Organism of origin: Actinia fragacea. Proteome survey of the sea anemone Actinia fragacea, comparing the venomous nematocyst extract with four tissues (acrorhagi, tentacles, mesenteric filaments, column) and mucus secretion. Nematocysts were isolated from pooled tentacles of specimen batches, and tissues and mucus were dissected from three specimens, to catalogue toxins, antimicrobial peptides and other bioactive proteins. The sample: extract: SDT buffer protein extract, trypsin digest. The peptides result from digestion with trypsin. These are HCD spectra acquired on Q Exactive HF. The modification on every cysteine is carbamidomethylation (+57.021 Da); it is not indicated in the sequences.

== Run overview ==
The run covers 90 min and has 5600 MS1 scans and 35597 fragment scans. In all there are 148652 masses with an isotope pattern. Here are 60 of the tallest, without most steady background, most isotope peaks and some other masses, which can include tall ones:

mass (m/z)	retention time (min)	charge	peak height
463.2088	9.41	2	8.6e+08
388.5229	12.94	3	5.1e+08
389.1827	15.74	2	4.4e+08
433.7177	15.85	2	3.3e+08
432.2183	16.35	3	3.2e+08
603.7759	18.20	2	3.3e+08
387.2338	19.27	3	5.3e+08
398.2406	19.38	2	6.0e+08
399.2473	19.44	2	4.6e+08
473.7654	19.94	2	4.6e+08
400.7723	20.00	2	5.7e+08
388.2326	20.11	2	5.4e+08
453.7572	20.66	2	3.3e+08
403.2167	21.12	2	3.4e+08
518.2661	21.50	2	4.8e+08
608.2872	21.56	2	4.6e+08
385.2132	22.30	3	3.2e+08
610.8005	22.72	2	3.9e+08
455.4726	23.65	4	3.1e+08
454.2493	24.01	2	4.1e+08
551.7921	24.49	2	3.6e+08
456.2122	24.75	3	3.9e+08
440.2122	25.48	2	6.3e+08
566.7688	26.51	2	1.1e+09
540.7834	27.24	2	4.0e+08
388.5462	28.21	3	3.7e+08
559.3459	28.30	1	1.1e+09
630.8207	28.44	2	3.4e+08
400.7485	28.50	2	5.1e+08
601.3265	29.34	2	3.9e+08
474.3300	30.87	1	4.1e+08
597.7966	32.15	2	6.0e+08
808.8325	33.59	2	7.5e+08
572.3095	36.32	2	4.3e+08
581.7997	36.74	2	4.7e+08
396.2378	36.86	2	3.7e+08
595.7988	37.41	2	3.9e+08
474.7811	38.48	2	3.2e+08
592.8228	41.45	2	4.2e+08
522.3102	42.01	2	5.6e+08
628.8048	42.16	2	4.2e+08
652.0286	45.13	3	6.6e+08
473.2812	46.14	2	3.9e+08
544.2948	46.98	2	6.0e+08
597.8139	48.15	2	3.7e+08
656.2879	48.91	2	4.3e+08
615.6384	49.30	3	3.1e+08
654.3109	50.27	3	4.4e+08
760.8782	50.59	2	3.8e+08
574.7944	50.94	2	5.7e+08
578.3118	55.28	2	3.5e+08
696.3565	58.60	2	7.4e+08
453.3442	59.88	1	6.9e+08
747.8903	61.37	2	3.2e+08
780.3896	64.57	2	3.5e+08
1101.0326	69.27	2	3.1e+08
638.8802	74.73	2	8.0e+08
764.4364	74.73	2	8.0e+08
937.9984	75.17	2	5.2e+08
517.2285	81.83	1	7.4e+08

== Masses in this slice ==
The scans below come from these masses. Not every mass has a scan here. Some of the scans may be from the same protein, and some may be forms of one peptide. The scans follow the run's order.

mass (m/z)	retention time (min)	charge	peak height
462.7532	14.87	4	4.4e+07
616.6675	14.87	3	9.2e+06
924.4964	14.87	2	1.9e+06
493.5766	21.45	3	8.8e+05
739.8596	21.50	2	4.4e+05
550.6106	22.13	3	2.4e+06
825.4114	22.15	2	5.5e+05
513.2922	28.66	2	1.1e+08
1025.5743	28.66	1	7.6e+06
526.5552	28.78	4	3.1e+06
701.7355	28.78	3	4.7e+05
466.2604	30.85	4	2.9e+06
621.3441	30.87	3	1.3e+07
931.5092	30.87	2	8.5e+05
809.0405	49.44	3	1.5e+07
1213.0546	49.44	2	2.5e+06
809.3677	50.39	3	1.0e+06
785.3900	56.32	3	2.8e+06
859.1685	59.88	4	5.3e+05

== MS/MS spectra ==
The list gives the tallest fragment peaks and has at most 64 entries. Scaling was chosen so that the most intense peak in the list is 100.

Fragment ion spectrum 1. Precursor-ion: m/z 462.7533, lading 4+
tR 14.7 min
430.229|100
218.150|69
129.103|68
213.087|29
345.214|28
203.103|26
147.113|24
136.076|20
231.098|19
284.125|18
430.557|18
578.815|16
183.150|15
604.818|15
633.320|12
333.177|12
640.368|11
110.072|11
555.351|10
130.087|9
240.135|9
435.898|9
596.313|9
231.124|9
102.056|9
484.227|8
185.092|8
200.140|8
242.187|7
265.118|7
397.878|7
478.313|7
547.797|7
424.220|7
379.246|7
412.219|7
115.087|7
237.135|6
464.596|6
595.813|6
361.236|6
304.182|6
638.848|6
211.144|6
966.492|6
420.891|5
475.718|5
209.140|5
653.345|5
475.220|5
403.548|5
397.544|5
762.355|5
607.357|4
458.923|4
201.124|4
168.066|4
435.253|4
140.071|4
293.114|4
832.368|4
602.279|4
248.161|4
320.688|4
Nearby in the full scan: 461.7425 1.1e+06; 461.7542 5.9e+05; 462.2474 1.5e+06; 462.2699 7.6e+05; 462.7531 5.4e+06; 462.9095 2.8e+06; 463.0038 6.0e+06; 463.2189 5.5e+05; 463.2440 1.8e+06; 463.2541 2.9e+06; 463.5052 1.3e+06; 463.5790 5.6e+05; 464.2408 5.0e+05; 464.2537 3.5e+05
Likeliest peptide: LKHVETEEKNPLPDAK (prob. 0.99)
From: Microtubule-associated protein futsch-like (LOC116298974, A0A6P8ICI1, Actinia tenebrosa)
Matched peaks: {"147.113": "y1", "218.150": "y2", "333.177": "y3", "430.229": "y4", "640.368": "y6", "320.688": "y6 2+", "242.187": "b2", "379.246": "b3", "478.313": "b4", "607.357": "b5", "304.182": "b5 2+", "966.492": "b8", "547.797": "b9 2+", "604.818": "b10 2+", "403.548": "b10 3+", "653.345": "b11 2+", "435.898": "b11 3+", "129.103": "y1-H2O", "130.087": "y1-NH3", "200.140": "y2-H2O", "201.124": "y2-NH3", "412.219": "y4-H2O", "361.236": "b3-H2O", "595.813": "b10-H2O 2+", "183.150": "internal-PL-CO", "185.092": "internal-PD-CO", "203.103": "internal-ET-CO", "209.140": "internal-HV-CO", "211.144": "internal-PL", "213.087": "internal-PD", "231.098": "internal-ET", "237.135": "internal-HV", "284.125": "internal-PDA", "102.056": "imm E", "110.072": "imm H", "596.313": "b10-H2O 2+ M+1"}

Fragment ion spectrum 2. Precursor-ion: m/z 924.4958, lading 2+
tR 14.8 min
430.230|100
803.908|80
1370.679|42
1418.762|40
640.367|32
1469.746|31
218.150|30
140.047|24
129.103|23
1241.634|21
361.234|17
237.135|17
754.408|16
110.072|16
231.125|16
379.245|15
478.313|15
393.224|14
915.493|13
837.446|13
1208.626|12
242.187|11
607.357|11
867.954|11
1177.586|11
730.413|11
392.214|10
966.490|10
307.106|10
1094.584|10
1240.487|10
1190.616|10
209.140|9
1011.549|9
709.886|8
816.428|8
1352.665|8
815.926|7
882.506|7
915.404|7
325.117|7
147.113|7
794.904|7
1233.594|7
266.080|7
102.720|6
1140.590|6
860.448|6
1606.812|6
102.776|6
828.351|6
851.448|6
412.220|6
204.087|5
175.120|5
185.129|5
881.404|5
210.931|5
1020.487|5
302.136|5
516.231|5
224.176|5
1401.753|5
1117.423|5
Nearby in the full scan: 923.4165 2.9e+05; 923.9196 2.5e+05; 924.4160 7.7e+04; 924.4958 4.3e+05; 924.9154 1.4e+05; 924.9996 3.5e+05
The same neutral mass as scan 1, in a different charge state and at about the same time. Recurring here: that scan's b3, b4, b5, b8, y1, y2, y4 and y6.
Likeliest peptide: LKHVETEEKNPLPDAK (prob. 0.99)
From: Microtubule-associated protein futsch-like (LOC116298974, A0A6P8ICI1, Actinia tenebrosa)
Matched peaks: {"147.113": "y1", "218.150": "y2", "430.230": "y4", "640.367": "y6", "754.408": "y7", "882.506": "y8", "1011.549": "y9", "1140.590": "y10", "1241.634": "y11", "1370.679": "y12", "1469.746": "y13", "1606.812": "y14", "803.908": "y14 2+", "867.954": "y15 2+", "242.187": "b2", "379.245": "b3", "478.313": "b4", "607.357": "b5", "837.446": "b7", "966.490": "b8", "1094.584": "b9", "1208.626": "b10", "1418.762": "b12", "709.886": "b12 2+", "815.926": "b14 2+", "851.448": "b15 2+", "129.103": "y1-H2O", "412.220": "y4-H2O", "1352.665": "y12-H2O", "794.904": "y14-H2O 2+", "224.176": "b2-H2O", "361.234": "b3-H2O", "1190.616": "b10-H2O", "915.493": "prec-H2O 2+", "209.140": "internal-HV-CO", "237.135": "internal-HV", "110.072": "imm H", "816.428": "b14 2+ M+1"}

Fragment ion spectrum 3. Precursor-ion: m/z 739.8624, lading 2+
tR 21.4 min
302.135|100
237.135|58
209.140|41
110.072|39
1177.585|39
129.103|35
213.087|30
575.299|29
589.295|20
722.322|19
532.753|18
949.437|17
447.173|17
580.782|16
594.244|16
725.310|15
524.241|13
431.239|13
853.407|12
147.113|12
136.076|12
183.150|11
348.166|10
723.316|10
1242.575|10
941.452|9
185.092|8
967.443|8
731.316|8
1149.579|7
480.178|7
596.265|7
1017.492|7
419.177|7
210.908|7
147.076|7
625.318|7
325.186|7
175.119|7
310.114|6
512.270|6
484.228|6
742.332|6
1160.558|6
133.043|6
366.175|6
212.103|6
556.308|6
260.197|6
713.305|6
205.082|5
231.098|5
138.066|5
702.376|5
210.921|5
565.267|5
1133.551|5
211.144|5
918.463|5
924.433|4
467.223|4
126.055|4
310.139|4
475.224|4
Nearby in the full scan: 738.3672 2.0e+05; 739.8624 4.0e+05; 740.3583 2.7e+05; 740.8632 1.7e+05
Likeliest peptide: HVETEEKNPLPDA (prob. 0.99)
From: Microtubule-associated protein futsch-like (LOC116298974, A0A6P8ICI1, Actinia tenebrosa)
Matched peaks: {"205.082": "y2", "302.135": "y3", "512.270": "y5", "1242.575": "y11", "237.135": "b2", "366.175": "b3", "467.223": "b4", "596.265": "b5", "725.310": "b6", "853.407": "b7", "967.443": "b8", "484.228": "b8 2+", "532.753": "b9 2+", "1177.585": "b10", "589.295": "b10 2+", "348.166": "b3-H2O", "949.437": "b8-H2O", "475.224": "b8-H2O 2+", "524.241": "b9-NH3 2+", "1160.558": "b10-NH3", "580.782": "b10-NH3 2+", "209.140": "a2", "183.150": "internal-PL-CO", "185.092": "internal-PD-CO", "211.144": "internal-PL", "212.103": "internal-NP", "213.087": "internal-PD", "231.098": "internal-ET", "325.186": "internal-NPL", "110.072": "imm H"}

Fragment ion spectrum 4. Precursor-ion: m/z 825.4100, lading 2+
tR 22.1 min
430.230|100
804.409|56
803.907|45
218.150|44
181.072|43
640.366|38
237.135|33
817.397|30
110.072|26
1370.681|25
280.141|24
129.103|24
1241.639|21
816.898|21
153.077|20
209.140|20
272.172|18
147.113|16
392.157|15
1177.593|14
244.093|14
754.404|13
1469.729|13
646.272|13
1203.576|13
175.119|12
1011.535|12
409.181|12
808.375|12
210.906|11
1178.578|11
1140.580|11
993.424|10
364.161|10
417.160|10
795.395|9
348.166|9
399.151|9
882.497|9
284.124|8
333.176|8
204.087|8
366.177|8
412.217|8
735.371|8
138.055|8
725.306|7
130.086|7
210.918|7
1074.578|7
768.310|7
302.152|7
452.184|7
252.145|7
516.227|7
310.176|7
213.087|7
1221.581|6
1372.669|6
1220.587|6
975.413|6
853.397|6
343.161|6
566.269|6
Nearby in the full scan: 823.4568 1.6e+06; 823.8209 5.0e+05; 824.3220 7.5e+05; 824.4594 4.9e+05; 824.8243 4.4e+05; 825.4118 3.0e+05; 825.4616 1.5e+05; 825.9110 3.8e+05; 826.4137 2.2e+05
Against scan 2, this peptide measures about 198.17 Da lighter. Recurring here: scan 2's y6, y7, y8, y9, y10, y11, y12 and y13. Shifted by that mass: scan 2's b3 to 181.072 (b1 here), b4 to 280.141 (b2 here), b5 to 409.181 (b3 here), b8 to 768.310 (b6 here), b12 to 1220.587 (b10 here).
Likeliest peptide: (+43.01)-HVETEEKNPLPDAK (prob. 0.90)
From: Microtubule-associated protein futsch-like (LOC116298974, A0A6P8ICI1, Actinia tenebrosa)
Matched peaks: {"147.113": "y1", "218.150": "y2", "333.176": "y3", "430.230": "y4", "640.366": "y6", "754.404": "y7", "882.497": "y8", "1011.535": "y9", "1140.580": "y10", "1241.639": "y11", "1370.681": "y12", "1469.729": "y13", "735.371": "y13 2+", "181.072": "b1", "280.141": "b2", "409.181": "b3", "768.310": "b6", "1220.587": "b10", "129.103": "y1-H2O", "130.086": "y1-NH3", "412.217": "y4-H2O", "993.424": "b8-NH3", "1203.576": "b10-NH3", "153.077": "a1", "252.145": "a2", "816.898": "prec-NH3 2+", "213.087": "internal-PD", "284.124": "internal-PDA", "110.072": "imm H", "817.397": "prec-NH3 2+ M+1", "1221.581": "b10 M+1"}

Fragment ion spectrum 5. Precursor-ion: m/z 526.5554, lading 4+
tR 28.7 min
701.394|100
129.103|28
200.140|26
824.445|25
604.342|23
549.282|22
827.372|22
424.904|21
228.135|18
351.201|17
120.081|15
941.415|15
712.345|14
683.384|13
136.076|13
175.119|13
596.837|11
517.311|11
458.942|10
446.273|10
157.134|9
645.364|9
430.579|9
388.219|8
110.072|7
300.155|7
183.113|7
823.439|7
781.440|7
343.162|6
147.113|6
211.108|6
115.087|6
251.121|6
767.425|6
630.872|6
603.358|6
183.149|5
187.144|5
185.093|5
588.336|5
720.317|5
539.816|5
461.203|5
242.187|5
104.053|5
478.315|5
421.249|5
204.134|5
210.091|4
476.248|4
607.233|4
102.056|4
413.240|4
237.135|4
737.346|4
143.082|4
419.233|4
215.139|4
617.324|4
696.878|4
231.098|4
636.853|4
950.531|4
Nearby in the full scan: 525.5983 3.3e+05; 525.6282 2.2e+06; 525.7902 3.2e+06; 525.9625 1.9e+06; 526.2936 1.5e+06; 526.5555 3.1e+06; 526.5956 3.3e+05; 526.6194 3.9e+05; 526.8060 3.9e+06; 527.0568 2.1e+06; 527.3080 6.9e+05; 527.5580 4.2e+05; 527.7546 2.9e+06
Likeliest peptide: LKHVETLEKNPLPSAGTLR (prob. 0.99)
From: Microtubule-associated protein futsch-like (LOC116298974, A0A6P8ICI1, Actinia tenebrosa)
Matched peaks: {"175.119": "y1", "446.273": "y4", "517.311": "y5", "604.342": "y6", "701.394": "y7", "351.201": "y7 2+", "242.187": "b2", "478.315": "b4", "950.531": "b8", "539.816": "b9 2+", "596.837": "b10 2+", "645.364": "b11 2+", "430.579": "b11 3+", "683.384": "y7-H2O", "636.853": "b11-NH3 2+", "102.056": "imm E", "110.072": "imm H"}

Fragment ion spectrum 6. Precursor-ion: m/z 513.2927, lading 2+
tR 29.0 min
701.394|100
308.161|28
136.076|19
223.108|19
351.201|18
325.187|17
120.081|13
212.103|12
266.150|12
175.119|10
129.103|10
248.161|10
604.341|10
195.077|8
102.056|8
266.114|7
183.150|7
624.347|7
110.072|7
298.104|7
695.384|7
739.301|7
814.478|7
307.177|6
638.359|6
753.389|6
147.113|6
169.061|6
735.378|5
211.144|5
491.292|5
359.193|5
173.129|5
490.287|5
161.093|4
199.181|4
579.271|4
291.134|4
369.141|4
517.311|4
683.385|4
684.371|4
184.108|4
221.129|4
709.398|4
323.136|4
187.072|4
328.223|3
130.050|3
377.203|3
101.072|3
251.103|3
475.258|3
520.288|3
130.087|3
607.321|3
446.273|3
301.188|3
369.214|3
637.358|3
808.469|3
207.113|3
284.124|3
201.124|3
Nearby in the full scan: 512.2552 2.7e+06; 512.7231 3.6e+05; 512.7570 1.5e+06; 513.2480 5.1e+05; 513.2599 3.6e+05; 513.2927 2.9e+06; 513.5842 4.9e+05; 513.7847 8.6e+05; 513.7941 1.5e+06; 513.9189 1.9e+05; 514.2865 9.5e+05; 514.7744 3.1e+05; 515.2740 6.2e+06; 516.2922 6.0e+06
Compared with scan 5, this peptide measures about 1077.62 Da lighter. Shared peaks include scan 5's y1, y4, y5, y6, y7 and y7 2+.
Likeliest peptide: NPLPSAGTLR (prob. 0.99)
From: Microtubule-associated protein futsch-like (LOC116298974, A0A6P8ICI1, Actinia tenebrosa)
Matched peaks: {"175.119": "y1", "446.273": "y4", "517.311": "y5", "604.341": "y6", "701.394": "y7", "351.201": "y7 2+", "814.478": "y8", "212.103": "b2", "325.187": "b3", "683.385": "y7-H2O", "684.371": "y7-NH3", "195.077": "b2-NH3", "307.177": "b3-H2O", "308.161": "b3-NH3", "184.108": "a2", "183.150": "internal-PL-CO", "211.144": "internal-PL", "369.214": "internal-LPSA"}

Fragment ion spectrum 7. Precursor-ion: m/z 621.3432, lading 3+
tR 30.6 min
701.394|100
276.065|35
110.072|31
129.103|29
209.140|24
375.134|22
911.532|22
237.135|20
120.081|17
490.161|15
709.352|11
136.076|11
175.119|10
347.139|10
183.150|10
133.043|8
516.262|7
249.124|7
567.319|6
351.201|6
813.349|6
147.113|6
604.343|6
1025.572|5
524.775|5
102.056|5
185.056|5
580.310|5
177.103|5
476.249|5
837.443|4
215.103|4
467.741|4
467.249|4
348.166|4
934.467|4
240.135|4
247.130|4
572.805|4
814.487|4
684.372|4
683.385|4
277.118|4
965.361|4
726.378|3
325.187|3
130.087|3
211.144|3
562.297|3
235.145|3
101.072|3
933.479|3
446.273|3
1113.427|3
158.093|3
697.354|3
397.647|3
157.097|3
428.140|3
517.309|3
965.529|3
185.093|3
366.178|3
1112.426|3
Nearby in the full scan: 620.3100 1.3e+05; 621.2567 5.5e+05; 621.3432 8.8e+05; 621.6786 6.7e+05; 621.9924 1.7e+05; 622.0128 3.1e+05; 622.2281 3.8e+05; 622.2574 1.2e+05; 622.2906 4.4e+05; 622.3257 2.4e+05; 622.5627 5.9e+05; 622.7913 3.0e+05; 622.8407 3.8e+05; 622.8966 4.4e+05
Against scan 5, the neutral mass is about 241.18 Da lighter. Shared peaks include that scan's y1, y4, y5, y6, y7 and y7 2+. Shifted by that mass, divided by the ion's charge: that scan's b4 to 237.135 (b2 here), b8 to 709.352 (b6 here), b10 2+ to 476.249 (b8 2+ here), b11 2+ to 524.775 (b9 2+ here).
Likeliest peptide: HVETLEKNPLPSAGTLR (prob. 0.99)
From: Microtubule-associated protein futsch-like (LOC116298974, A0A6P8ICI1, Actinia tenebrosa)
Matched peaks: {"175.119": "y1", "446.273": "y4", "517.309": "y5", "604.343": "y6", "701.394": "y7", "351.201": "y7 2+", "814.487": "y8", "911.532": "y9", "1025.572": "y10", "237.135": "b2", "366.178": "b3", "580.310": "b5", "709.352": "b6", "837.443": "b7", "476.249": "b8 2+", "524.775": "b9 2+", "158.093": "y1-NH3", "683.385": "y7-H2O", "684.372": "y7-NH3", "348.166": "b3-H2O", "562.297": "b5-H2O", "933.479": "b8-H2O", "934.467": "b8-NH3", "516.262": "b9-NH3 2+", "572.805": "b10-NH3 2+", "209.140": "a2", "157.097": "internal-PS-CO", "183.150": "internal-PL-CO", "185.093": "internal-PS", "211.144": "internal-PL", "325.187": "internal-NPL", "102.056": "imm E", "110.072": "imm H"}

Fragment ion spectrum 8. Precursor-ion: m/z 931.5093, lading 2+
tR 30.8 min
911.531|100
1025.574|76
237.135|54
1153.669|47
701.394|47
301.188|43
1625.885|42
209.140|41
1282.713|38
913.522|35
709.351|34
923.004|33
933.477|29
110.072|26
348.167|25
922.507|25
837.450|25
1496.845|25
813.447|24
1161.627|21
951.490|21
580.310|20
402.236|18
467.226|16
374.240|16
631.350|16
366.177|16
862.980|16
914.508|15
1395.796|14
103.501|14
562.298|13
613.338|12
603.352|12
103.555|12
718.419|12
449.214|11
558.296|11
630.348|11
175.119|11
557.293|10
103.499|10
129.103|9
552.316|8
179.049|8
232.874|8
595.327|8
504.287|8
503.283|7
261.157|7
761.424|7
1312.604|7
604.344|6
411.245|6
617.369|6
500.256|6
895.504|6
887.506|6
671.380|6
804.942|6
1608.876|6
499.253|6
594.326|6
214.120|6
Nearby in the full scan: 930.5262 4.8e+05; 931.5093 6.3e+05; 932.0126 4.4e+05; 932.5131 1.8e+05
The same neutral mass as scan 7, at another charge and at about the same time. The peaks in common include that scan's b5, b6, b7, y1, y6, y7, y9 and y10.
Likeliest peptide: HVETLEKNPLPSAGTLR (prob. 0.99)
From: Microtubule-associated protein futsch-like (LOC116298974, A0A6P8ICI1, Actinia tenebrosa)
Matched peaks: {"175.119": "y1", "604.344": "y6", "701.394": "y7", "911.531": "y9", "1025.574": "y10", "1153.669": "y11", "1282.713": "y12", "1395.796": "y13", "1496.845": "y14", "1625.885": "y15", "813.447": "y15 2+", "862.980": "y16 2+", "237.135": "b2", "366.177": "b3", "467.226": "b4", "580.310": "b5", "709.351": "b6", "837.450": "b7", "951.490": "b8", "1161.627": "b10", "504.287": "y10-H2O 2+", "804.942": "y15-NH3 2+", "348.167": "b3-H2O", "449.214": "b4-H2O", "562.298": "b5-H2O", "933.477": "b8-H2O", "209.140": "a2", "552.316": "a5", "922.507": "prec-H2O 2+", "923.004": "prec-NH3 2+", "110.072": "imm H"}

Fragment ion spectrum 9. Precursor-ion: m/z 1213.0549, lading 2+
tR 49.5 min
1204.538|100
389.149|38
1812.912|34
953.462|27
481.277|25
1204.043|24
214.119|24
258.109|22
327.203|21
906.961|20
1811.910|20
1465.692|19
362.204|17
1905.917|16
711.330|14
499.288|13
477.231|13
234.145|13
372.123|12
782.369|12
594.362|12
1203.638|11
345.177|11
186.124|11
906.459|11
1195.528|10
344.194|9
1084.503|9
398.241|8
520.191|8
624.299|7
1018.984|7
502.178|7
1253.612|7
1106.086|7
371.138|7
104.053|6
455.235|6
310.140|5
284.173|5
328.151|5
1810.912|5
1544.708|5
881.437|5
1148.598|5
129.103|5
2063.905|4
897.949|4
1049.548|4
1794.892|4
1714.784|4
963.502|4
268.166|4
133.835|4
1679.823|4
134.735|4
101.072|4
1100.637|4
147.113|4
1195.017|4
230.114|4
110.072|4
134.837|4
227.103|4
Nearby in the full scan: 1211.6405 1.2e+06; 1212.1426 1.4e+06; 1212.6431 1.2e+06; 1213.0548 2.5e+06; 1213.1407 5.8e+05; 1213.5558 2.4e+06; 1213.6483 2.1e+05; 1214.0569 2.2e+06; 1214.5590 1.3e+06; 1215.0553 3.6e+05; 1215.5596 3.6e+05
Likeliest peptide: QEMMPETLPDRSEVASFDQSK (prob. 0.99)
From: Microtubule-associated protein futsch-like (LOC116298974, A0A6P8ICI1, Actinia tenebrosa)
Matched peaks: {"147.113": "y1", "234.145": "y2", "362.204": "y3", "477.231": "y4", "624.299": "y5", "711.330": "y6", "782.369": "y7", "881.437": "y8", "1253.612": "y11", "1465.692": "y13", "1679.823": "y15", "1905.917": "y17", "953.462": "y17 2+", "1018.984": "y18 2+", "1084.503": "y19 2+", "258.109": "b2", "389.149": "b3", "520.191": "b4", "1714.784": "b15", "2063.905": "b18", "129.103": "y1-H2O", "344.194": "y3-H2O", "345.177": "y3-NH3", "371.138": "b3-H2O", "372.123": "b3-NH3", "502.178": "b4-H2O", "101.072": "a1", "230.114": "a2", "1204.043": "prec-H2O 2+", "1204.538": "prec-NH3 2+", "227.103": "internal-PE", "310.140": "internal-PET-H2O", "328.151": "internal-PET", "104.053": "imm M"}
Probably co-isolated: NVIATIPGSEEPDRYVLIGNHK (2+, m/z 1211.64): b2 214.119, y2 284.173, b3 327.203, b4 398.241, y4 455.235, b5 499.288, y16 1810.912

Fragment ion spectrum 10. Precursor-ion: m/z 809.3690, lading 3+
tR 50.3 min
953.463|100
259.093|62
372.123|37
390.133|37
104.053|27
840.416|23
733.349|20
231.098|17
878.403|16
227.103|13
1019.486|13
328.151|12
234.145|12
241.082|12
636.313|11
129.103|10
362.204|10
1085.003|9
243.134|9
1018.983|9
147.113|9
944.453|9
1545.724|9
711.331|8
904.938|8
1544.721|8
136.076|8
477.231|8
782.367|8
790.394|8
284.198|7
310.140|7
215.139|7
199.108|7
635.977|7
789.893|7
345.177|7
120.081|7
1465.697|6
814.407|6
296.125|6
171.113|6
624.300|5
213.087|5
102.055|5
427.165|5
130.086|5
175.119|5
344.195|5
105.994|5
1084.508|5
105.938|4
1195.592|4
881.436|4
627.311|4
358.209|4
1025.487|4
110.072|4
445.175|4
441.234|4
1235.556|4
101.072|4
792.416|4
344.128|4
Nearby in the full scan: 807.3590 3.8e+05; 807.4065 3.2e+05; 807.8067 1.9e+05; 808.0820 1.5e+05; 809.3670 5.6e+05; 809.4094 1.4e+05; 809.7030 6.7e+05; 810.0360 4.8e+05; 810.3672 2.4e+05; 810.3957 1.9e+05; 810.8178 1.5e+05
Relative to scan 9, this peptide measures about 0.99 Da heavier. Shared peaks include that scan's y5, y6, y7, y8, y13, y17 2+, y18 2+ and y19 2+. Moved by the same mass: scan 9's b2 to 259.093, b3 to 390.133.
Likeliest peptide: Q(+0.98)EMMPETLPDRSEVASFDQSK (prob. 0.99)
From: Microtubule-associated protein futsch-like (LOC116298974, A0A6P8ICI1, Actinia tenebrosa)
Matched peaks: {"147.113": "y1", "234.145": "y2", "362.204": "y3", "477.231": "y4", "624.300": "y5", "711.331": "y6", "782.367": "y7", "881.436": "y8", "627.311": "y11 2+", "1465.697": "y13", "733.349": "y13 2+", "789.893": "y14 2+", "840.416": "y15 2+", "904.938": "y16 2+", "953.463": "y17 2+", "1018.983": "y18 2+", "1084.508": "y19 2+", "259.093": "b2", "390.133": "b3", "129.103": "y1-H2O", "130.086": "y1-NH3", "344.195": "y3-H2O", "345.177": "y3-NH3", "944.453": "y17-H2O 2+", "241.082": "b2-H2O", "372.123": "b3-H2O", "102.055": "a1", "231.098": "a2", "171.113": "internal-VA", "199.108": "internal-PE-CO", "213.087": "internal-PD", "215.139": "internal-TL", "227.103": "internal-PE", "310.140": "internal-PET-H2O", "328.151": "internal-PET", "441.234": "internal-PETL", "101.072": "imm Q", "104.053": "imm M", "120.081": "imm F", "790.394": "y14 2+ M+1", "1019.486": "y18 2+ M+1", "1085.003": "y19 2+ M+1"}

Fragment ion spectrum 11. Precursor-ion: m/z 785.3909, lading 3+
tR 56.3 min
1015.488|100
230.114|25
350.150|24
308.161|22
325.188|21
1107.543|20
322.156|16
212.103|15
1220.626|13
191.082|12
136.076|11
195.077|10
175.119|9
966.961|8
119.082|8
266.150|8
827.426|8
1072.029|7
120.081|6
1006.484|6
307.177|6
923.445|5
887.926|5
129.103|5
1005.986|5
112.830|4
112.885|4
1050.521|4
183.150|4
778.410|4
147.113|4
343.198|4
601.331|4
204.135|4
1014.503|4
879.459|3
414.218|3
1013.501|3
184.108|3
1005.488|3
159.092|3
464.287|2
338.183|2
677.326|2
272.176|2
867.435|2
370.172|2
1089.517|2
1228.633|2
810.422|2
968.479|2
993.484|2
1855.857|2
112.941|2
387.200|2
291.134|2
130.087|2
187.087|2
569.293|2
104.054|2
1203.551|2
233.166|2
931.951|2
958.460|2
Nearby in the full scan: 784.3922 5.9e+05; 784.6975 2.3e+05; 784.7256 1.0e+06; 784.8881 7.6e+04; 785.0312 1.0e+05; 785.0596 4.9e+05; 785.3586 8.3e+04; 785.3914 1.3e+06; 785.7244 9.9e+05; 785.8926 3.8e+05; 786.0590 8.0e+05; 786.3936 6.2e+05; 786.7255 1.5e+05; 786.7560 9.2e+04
Against scan 6, the neutral mass is about 1328.58 Da heavier. The peaks in common include that scan's b2, b3 and y1. Shifted by that mass, divided by the ion's charge: scan 6's y7 2+ to 1015.488 (y18 2+ here).
Likeliest peptide: NPLPSAGTLRQ(+0.98)EMMPETLPDR (prob. 0.90)
From: Microtubule-associated protein futsch-like (LOC116298974, A0A6P8ICI1, Actinia tenebrosa)
Matched peaks: {"175.119": "y1", "387.200": "y3", "601.331": "y5", "827.426": "y7", "414.218": "y7 2+", "958.460": "y8", "1089.517": "y9", "887.926": "y15 2+", "923.445": "y16 2+", "966.961": "y17 2+", "1015.488": "y18 2+", "677.326": "y18 3+", "1072.029": "y19 2+", "212.103": "b2", "325.188": "b3", "370.172": "y3-NH3", "1006.484": "y18-H2O 2+", "195.077": "b2-NH3", "307.177": "b3-H2O", "308.161": "b3-NH3", "184.108": "a2", "230.114": "internal-AGT", "343.198": "internal-AGTL", "104.054": "imm M"}

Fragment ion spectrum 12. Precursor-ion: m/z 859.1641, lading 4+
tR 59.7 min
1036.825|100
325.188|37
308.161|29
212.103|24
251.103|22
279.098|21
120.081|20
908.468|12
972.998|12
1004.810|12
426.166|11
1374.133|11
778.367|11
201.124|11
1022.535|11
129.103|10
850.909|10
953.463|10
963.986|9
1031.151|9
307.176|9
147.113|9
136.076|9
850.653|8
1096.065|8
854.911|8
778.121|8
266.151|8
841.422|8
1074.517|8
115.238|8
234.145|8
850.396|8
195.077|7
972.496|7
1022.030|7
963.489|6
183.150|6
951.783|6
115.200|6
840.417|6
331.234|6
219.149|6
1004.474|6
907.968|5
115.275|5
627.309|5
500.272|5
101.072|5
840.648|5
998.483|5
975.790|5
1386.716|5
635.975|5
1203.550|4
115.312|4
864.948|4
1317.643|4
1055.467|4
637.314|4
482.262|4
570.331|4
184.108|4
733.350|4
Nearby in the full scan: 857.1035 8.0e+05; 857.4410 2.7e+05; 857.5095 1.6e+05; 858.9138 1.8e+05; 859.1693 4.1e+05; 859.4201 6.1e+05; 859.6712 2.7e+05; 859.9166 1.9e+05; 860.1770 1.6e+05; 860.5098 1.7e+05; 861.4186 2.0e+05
Likeliest peptide: NPLPSAGTLRQ(+0.98)EMMPETLPDRSEVASFDQSK isolated at M+1 (prob. 0.50); or NPLPSAGTLRQEMMPETLPDRSEVASFDQSK isolated at M+2 (prob. 0.35)
From: Microtubule-associated protein futsch-like (LOC116298974, A0A6P8ICI1, Actinia tenebrosa)
Matched peaks (best match): {"147.113": "y1", "234.145": "y2", "627.309": "y11 2+", "733.350": "y13 2+", "840.417": "y15 2+", "953.463": "y17 2+", "635.975": "y17 3+", "951.783": "y25 3+", "1004.474": "y27 3+", "1036.825": "y28 3+", "1074.517": "y29 3+", "212.103": "b2", "325.188": "b3", "129.103": "y1-H2O", "195.077": "b2-NH3", "307.176": "b3-H2O", "308.161": "b3-NH3", "1317.643": "b24-NH3 2+", "184.108": "a2", "101.072": "imm Q", "120.081": "imm F", "1004.810": "y27 3+ M+1"}

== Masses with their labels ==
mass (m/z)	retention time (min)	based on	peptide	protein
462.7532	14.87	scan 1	LKHVETEEKNPLPDAK	Microtubule-associated protein futsch-like (A0A6P8ICI1)
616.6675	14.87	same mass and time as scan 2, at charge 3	LKHVETEEKNPLPDAK	Microtubule-associated protein futsch-like (A0A6P8ICI1)
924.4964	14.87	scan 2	LKHVETEEKNPLPDAK	Microtubule-associated protein futsch-like (A0A6P8ICI1)
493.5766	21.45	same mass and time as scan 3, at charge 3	HVETEEKNPLPDA	Microtubule-associated protein futsch-like (A0A6P8ICI1)
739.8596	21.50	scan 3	HVETEEKNPLPDA	Microtubule-associated protein futsch-like (A0A6P8ICI1)
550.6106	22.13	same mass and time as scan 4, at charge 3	(+43.01)-HVETEEKNPLPDAK	Microtubule-associated protein futsch-like (A0A6P8ICI1)
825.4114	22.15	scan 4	(+43.01)-HVETEEKNPLPDAK	Microtubule-associated protein futsch-like (A0A6P8ICI1)
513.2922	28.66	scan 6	NPLPSAGTLR	Microtubule-associated protein futsch-like (A0A6P8ICI1)
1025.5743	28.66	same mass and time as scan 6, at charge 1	NPLPSAGTLR	Microtubule-associated protein futsch-like (A0A6P8ICI1)
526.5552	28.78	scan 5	LKHVETLEKNPLPSAGTLR	Microtubule-associated protein futsch-like (A0A6P8ICI1)
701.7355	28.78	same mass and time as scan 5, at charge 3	LKHVETLEKNPLPSAGTLR	Microtubule-associated protein futsch-like (A0A6P8ICI1)
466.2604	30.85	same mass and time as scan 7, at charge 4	HVETLEKNPLPSAGTLR	Microtubule-associated protein futsch-like (A0A6P8ICI1)
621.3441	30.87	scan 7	HVETLEKNPLPSAGTLR	Microtubule-associated protein futsch-like (A0A6P8ICI1)
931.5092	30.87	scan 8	HVETLEKNPLPSAGTLR	Microtubule-associated protein futsch-like (A0A6P8ICI1)
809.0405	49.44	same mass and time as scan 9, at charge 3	QEMMPETLPDRSEVASFDQSK	Microtubule-associated protein futsch-like (A0A6P8ICI1)
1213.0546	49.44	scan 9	QEMMPETLPDRSEVASFDQSK	Microtubule-associated protein futsch-like (A0A6P8ICI1)
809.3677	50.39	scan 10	Q(+0.98)EMMPETLPDRSEVASFDQSK	Microtubule-associated protein futsch-like (A0A6P8ICI1)
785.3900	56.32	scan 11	NPLPSAGTLRQ(+0.98)EMMPETLPDR	Microtubule-associated protein futsch-like (A0A6P8ICI1)
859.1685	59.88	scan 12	NPLPSAGTLRQ(+0.98)EMMPETLPDRSEVASFDQSK isolated at M+1 (uncertain)	Microtubule-associated protein futsch-like (A0A6P8ICI1)

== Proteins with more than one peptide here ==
- Scans 1, 2, 3, 4, 5, 6, 7, 8, 9, 10, 11 and 12: 9 peptides of Microtubule-associated protein futsch-like (LOC116298974, A0A6P8ICI1, Actinia tenebrosa). These scans cover residues 248-287 and 324-339 of its 348 residues.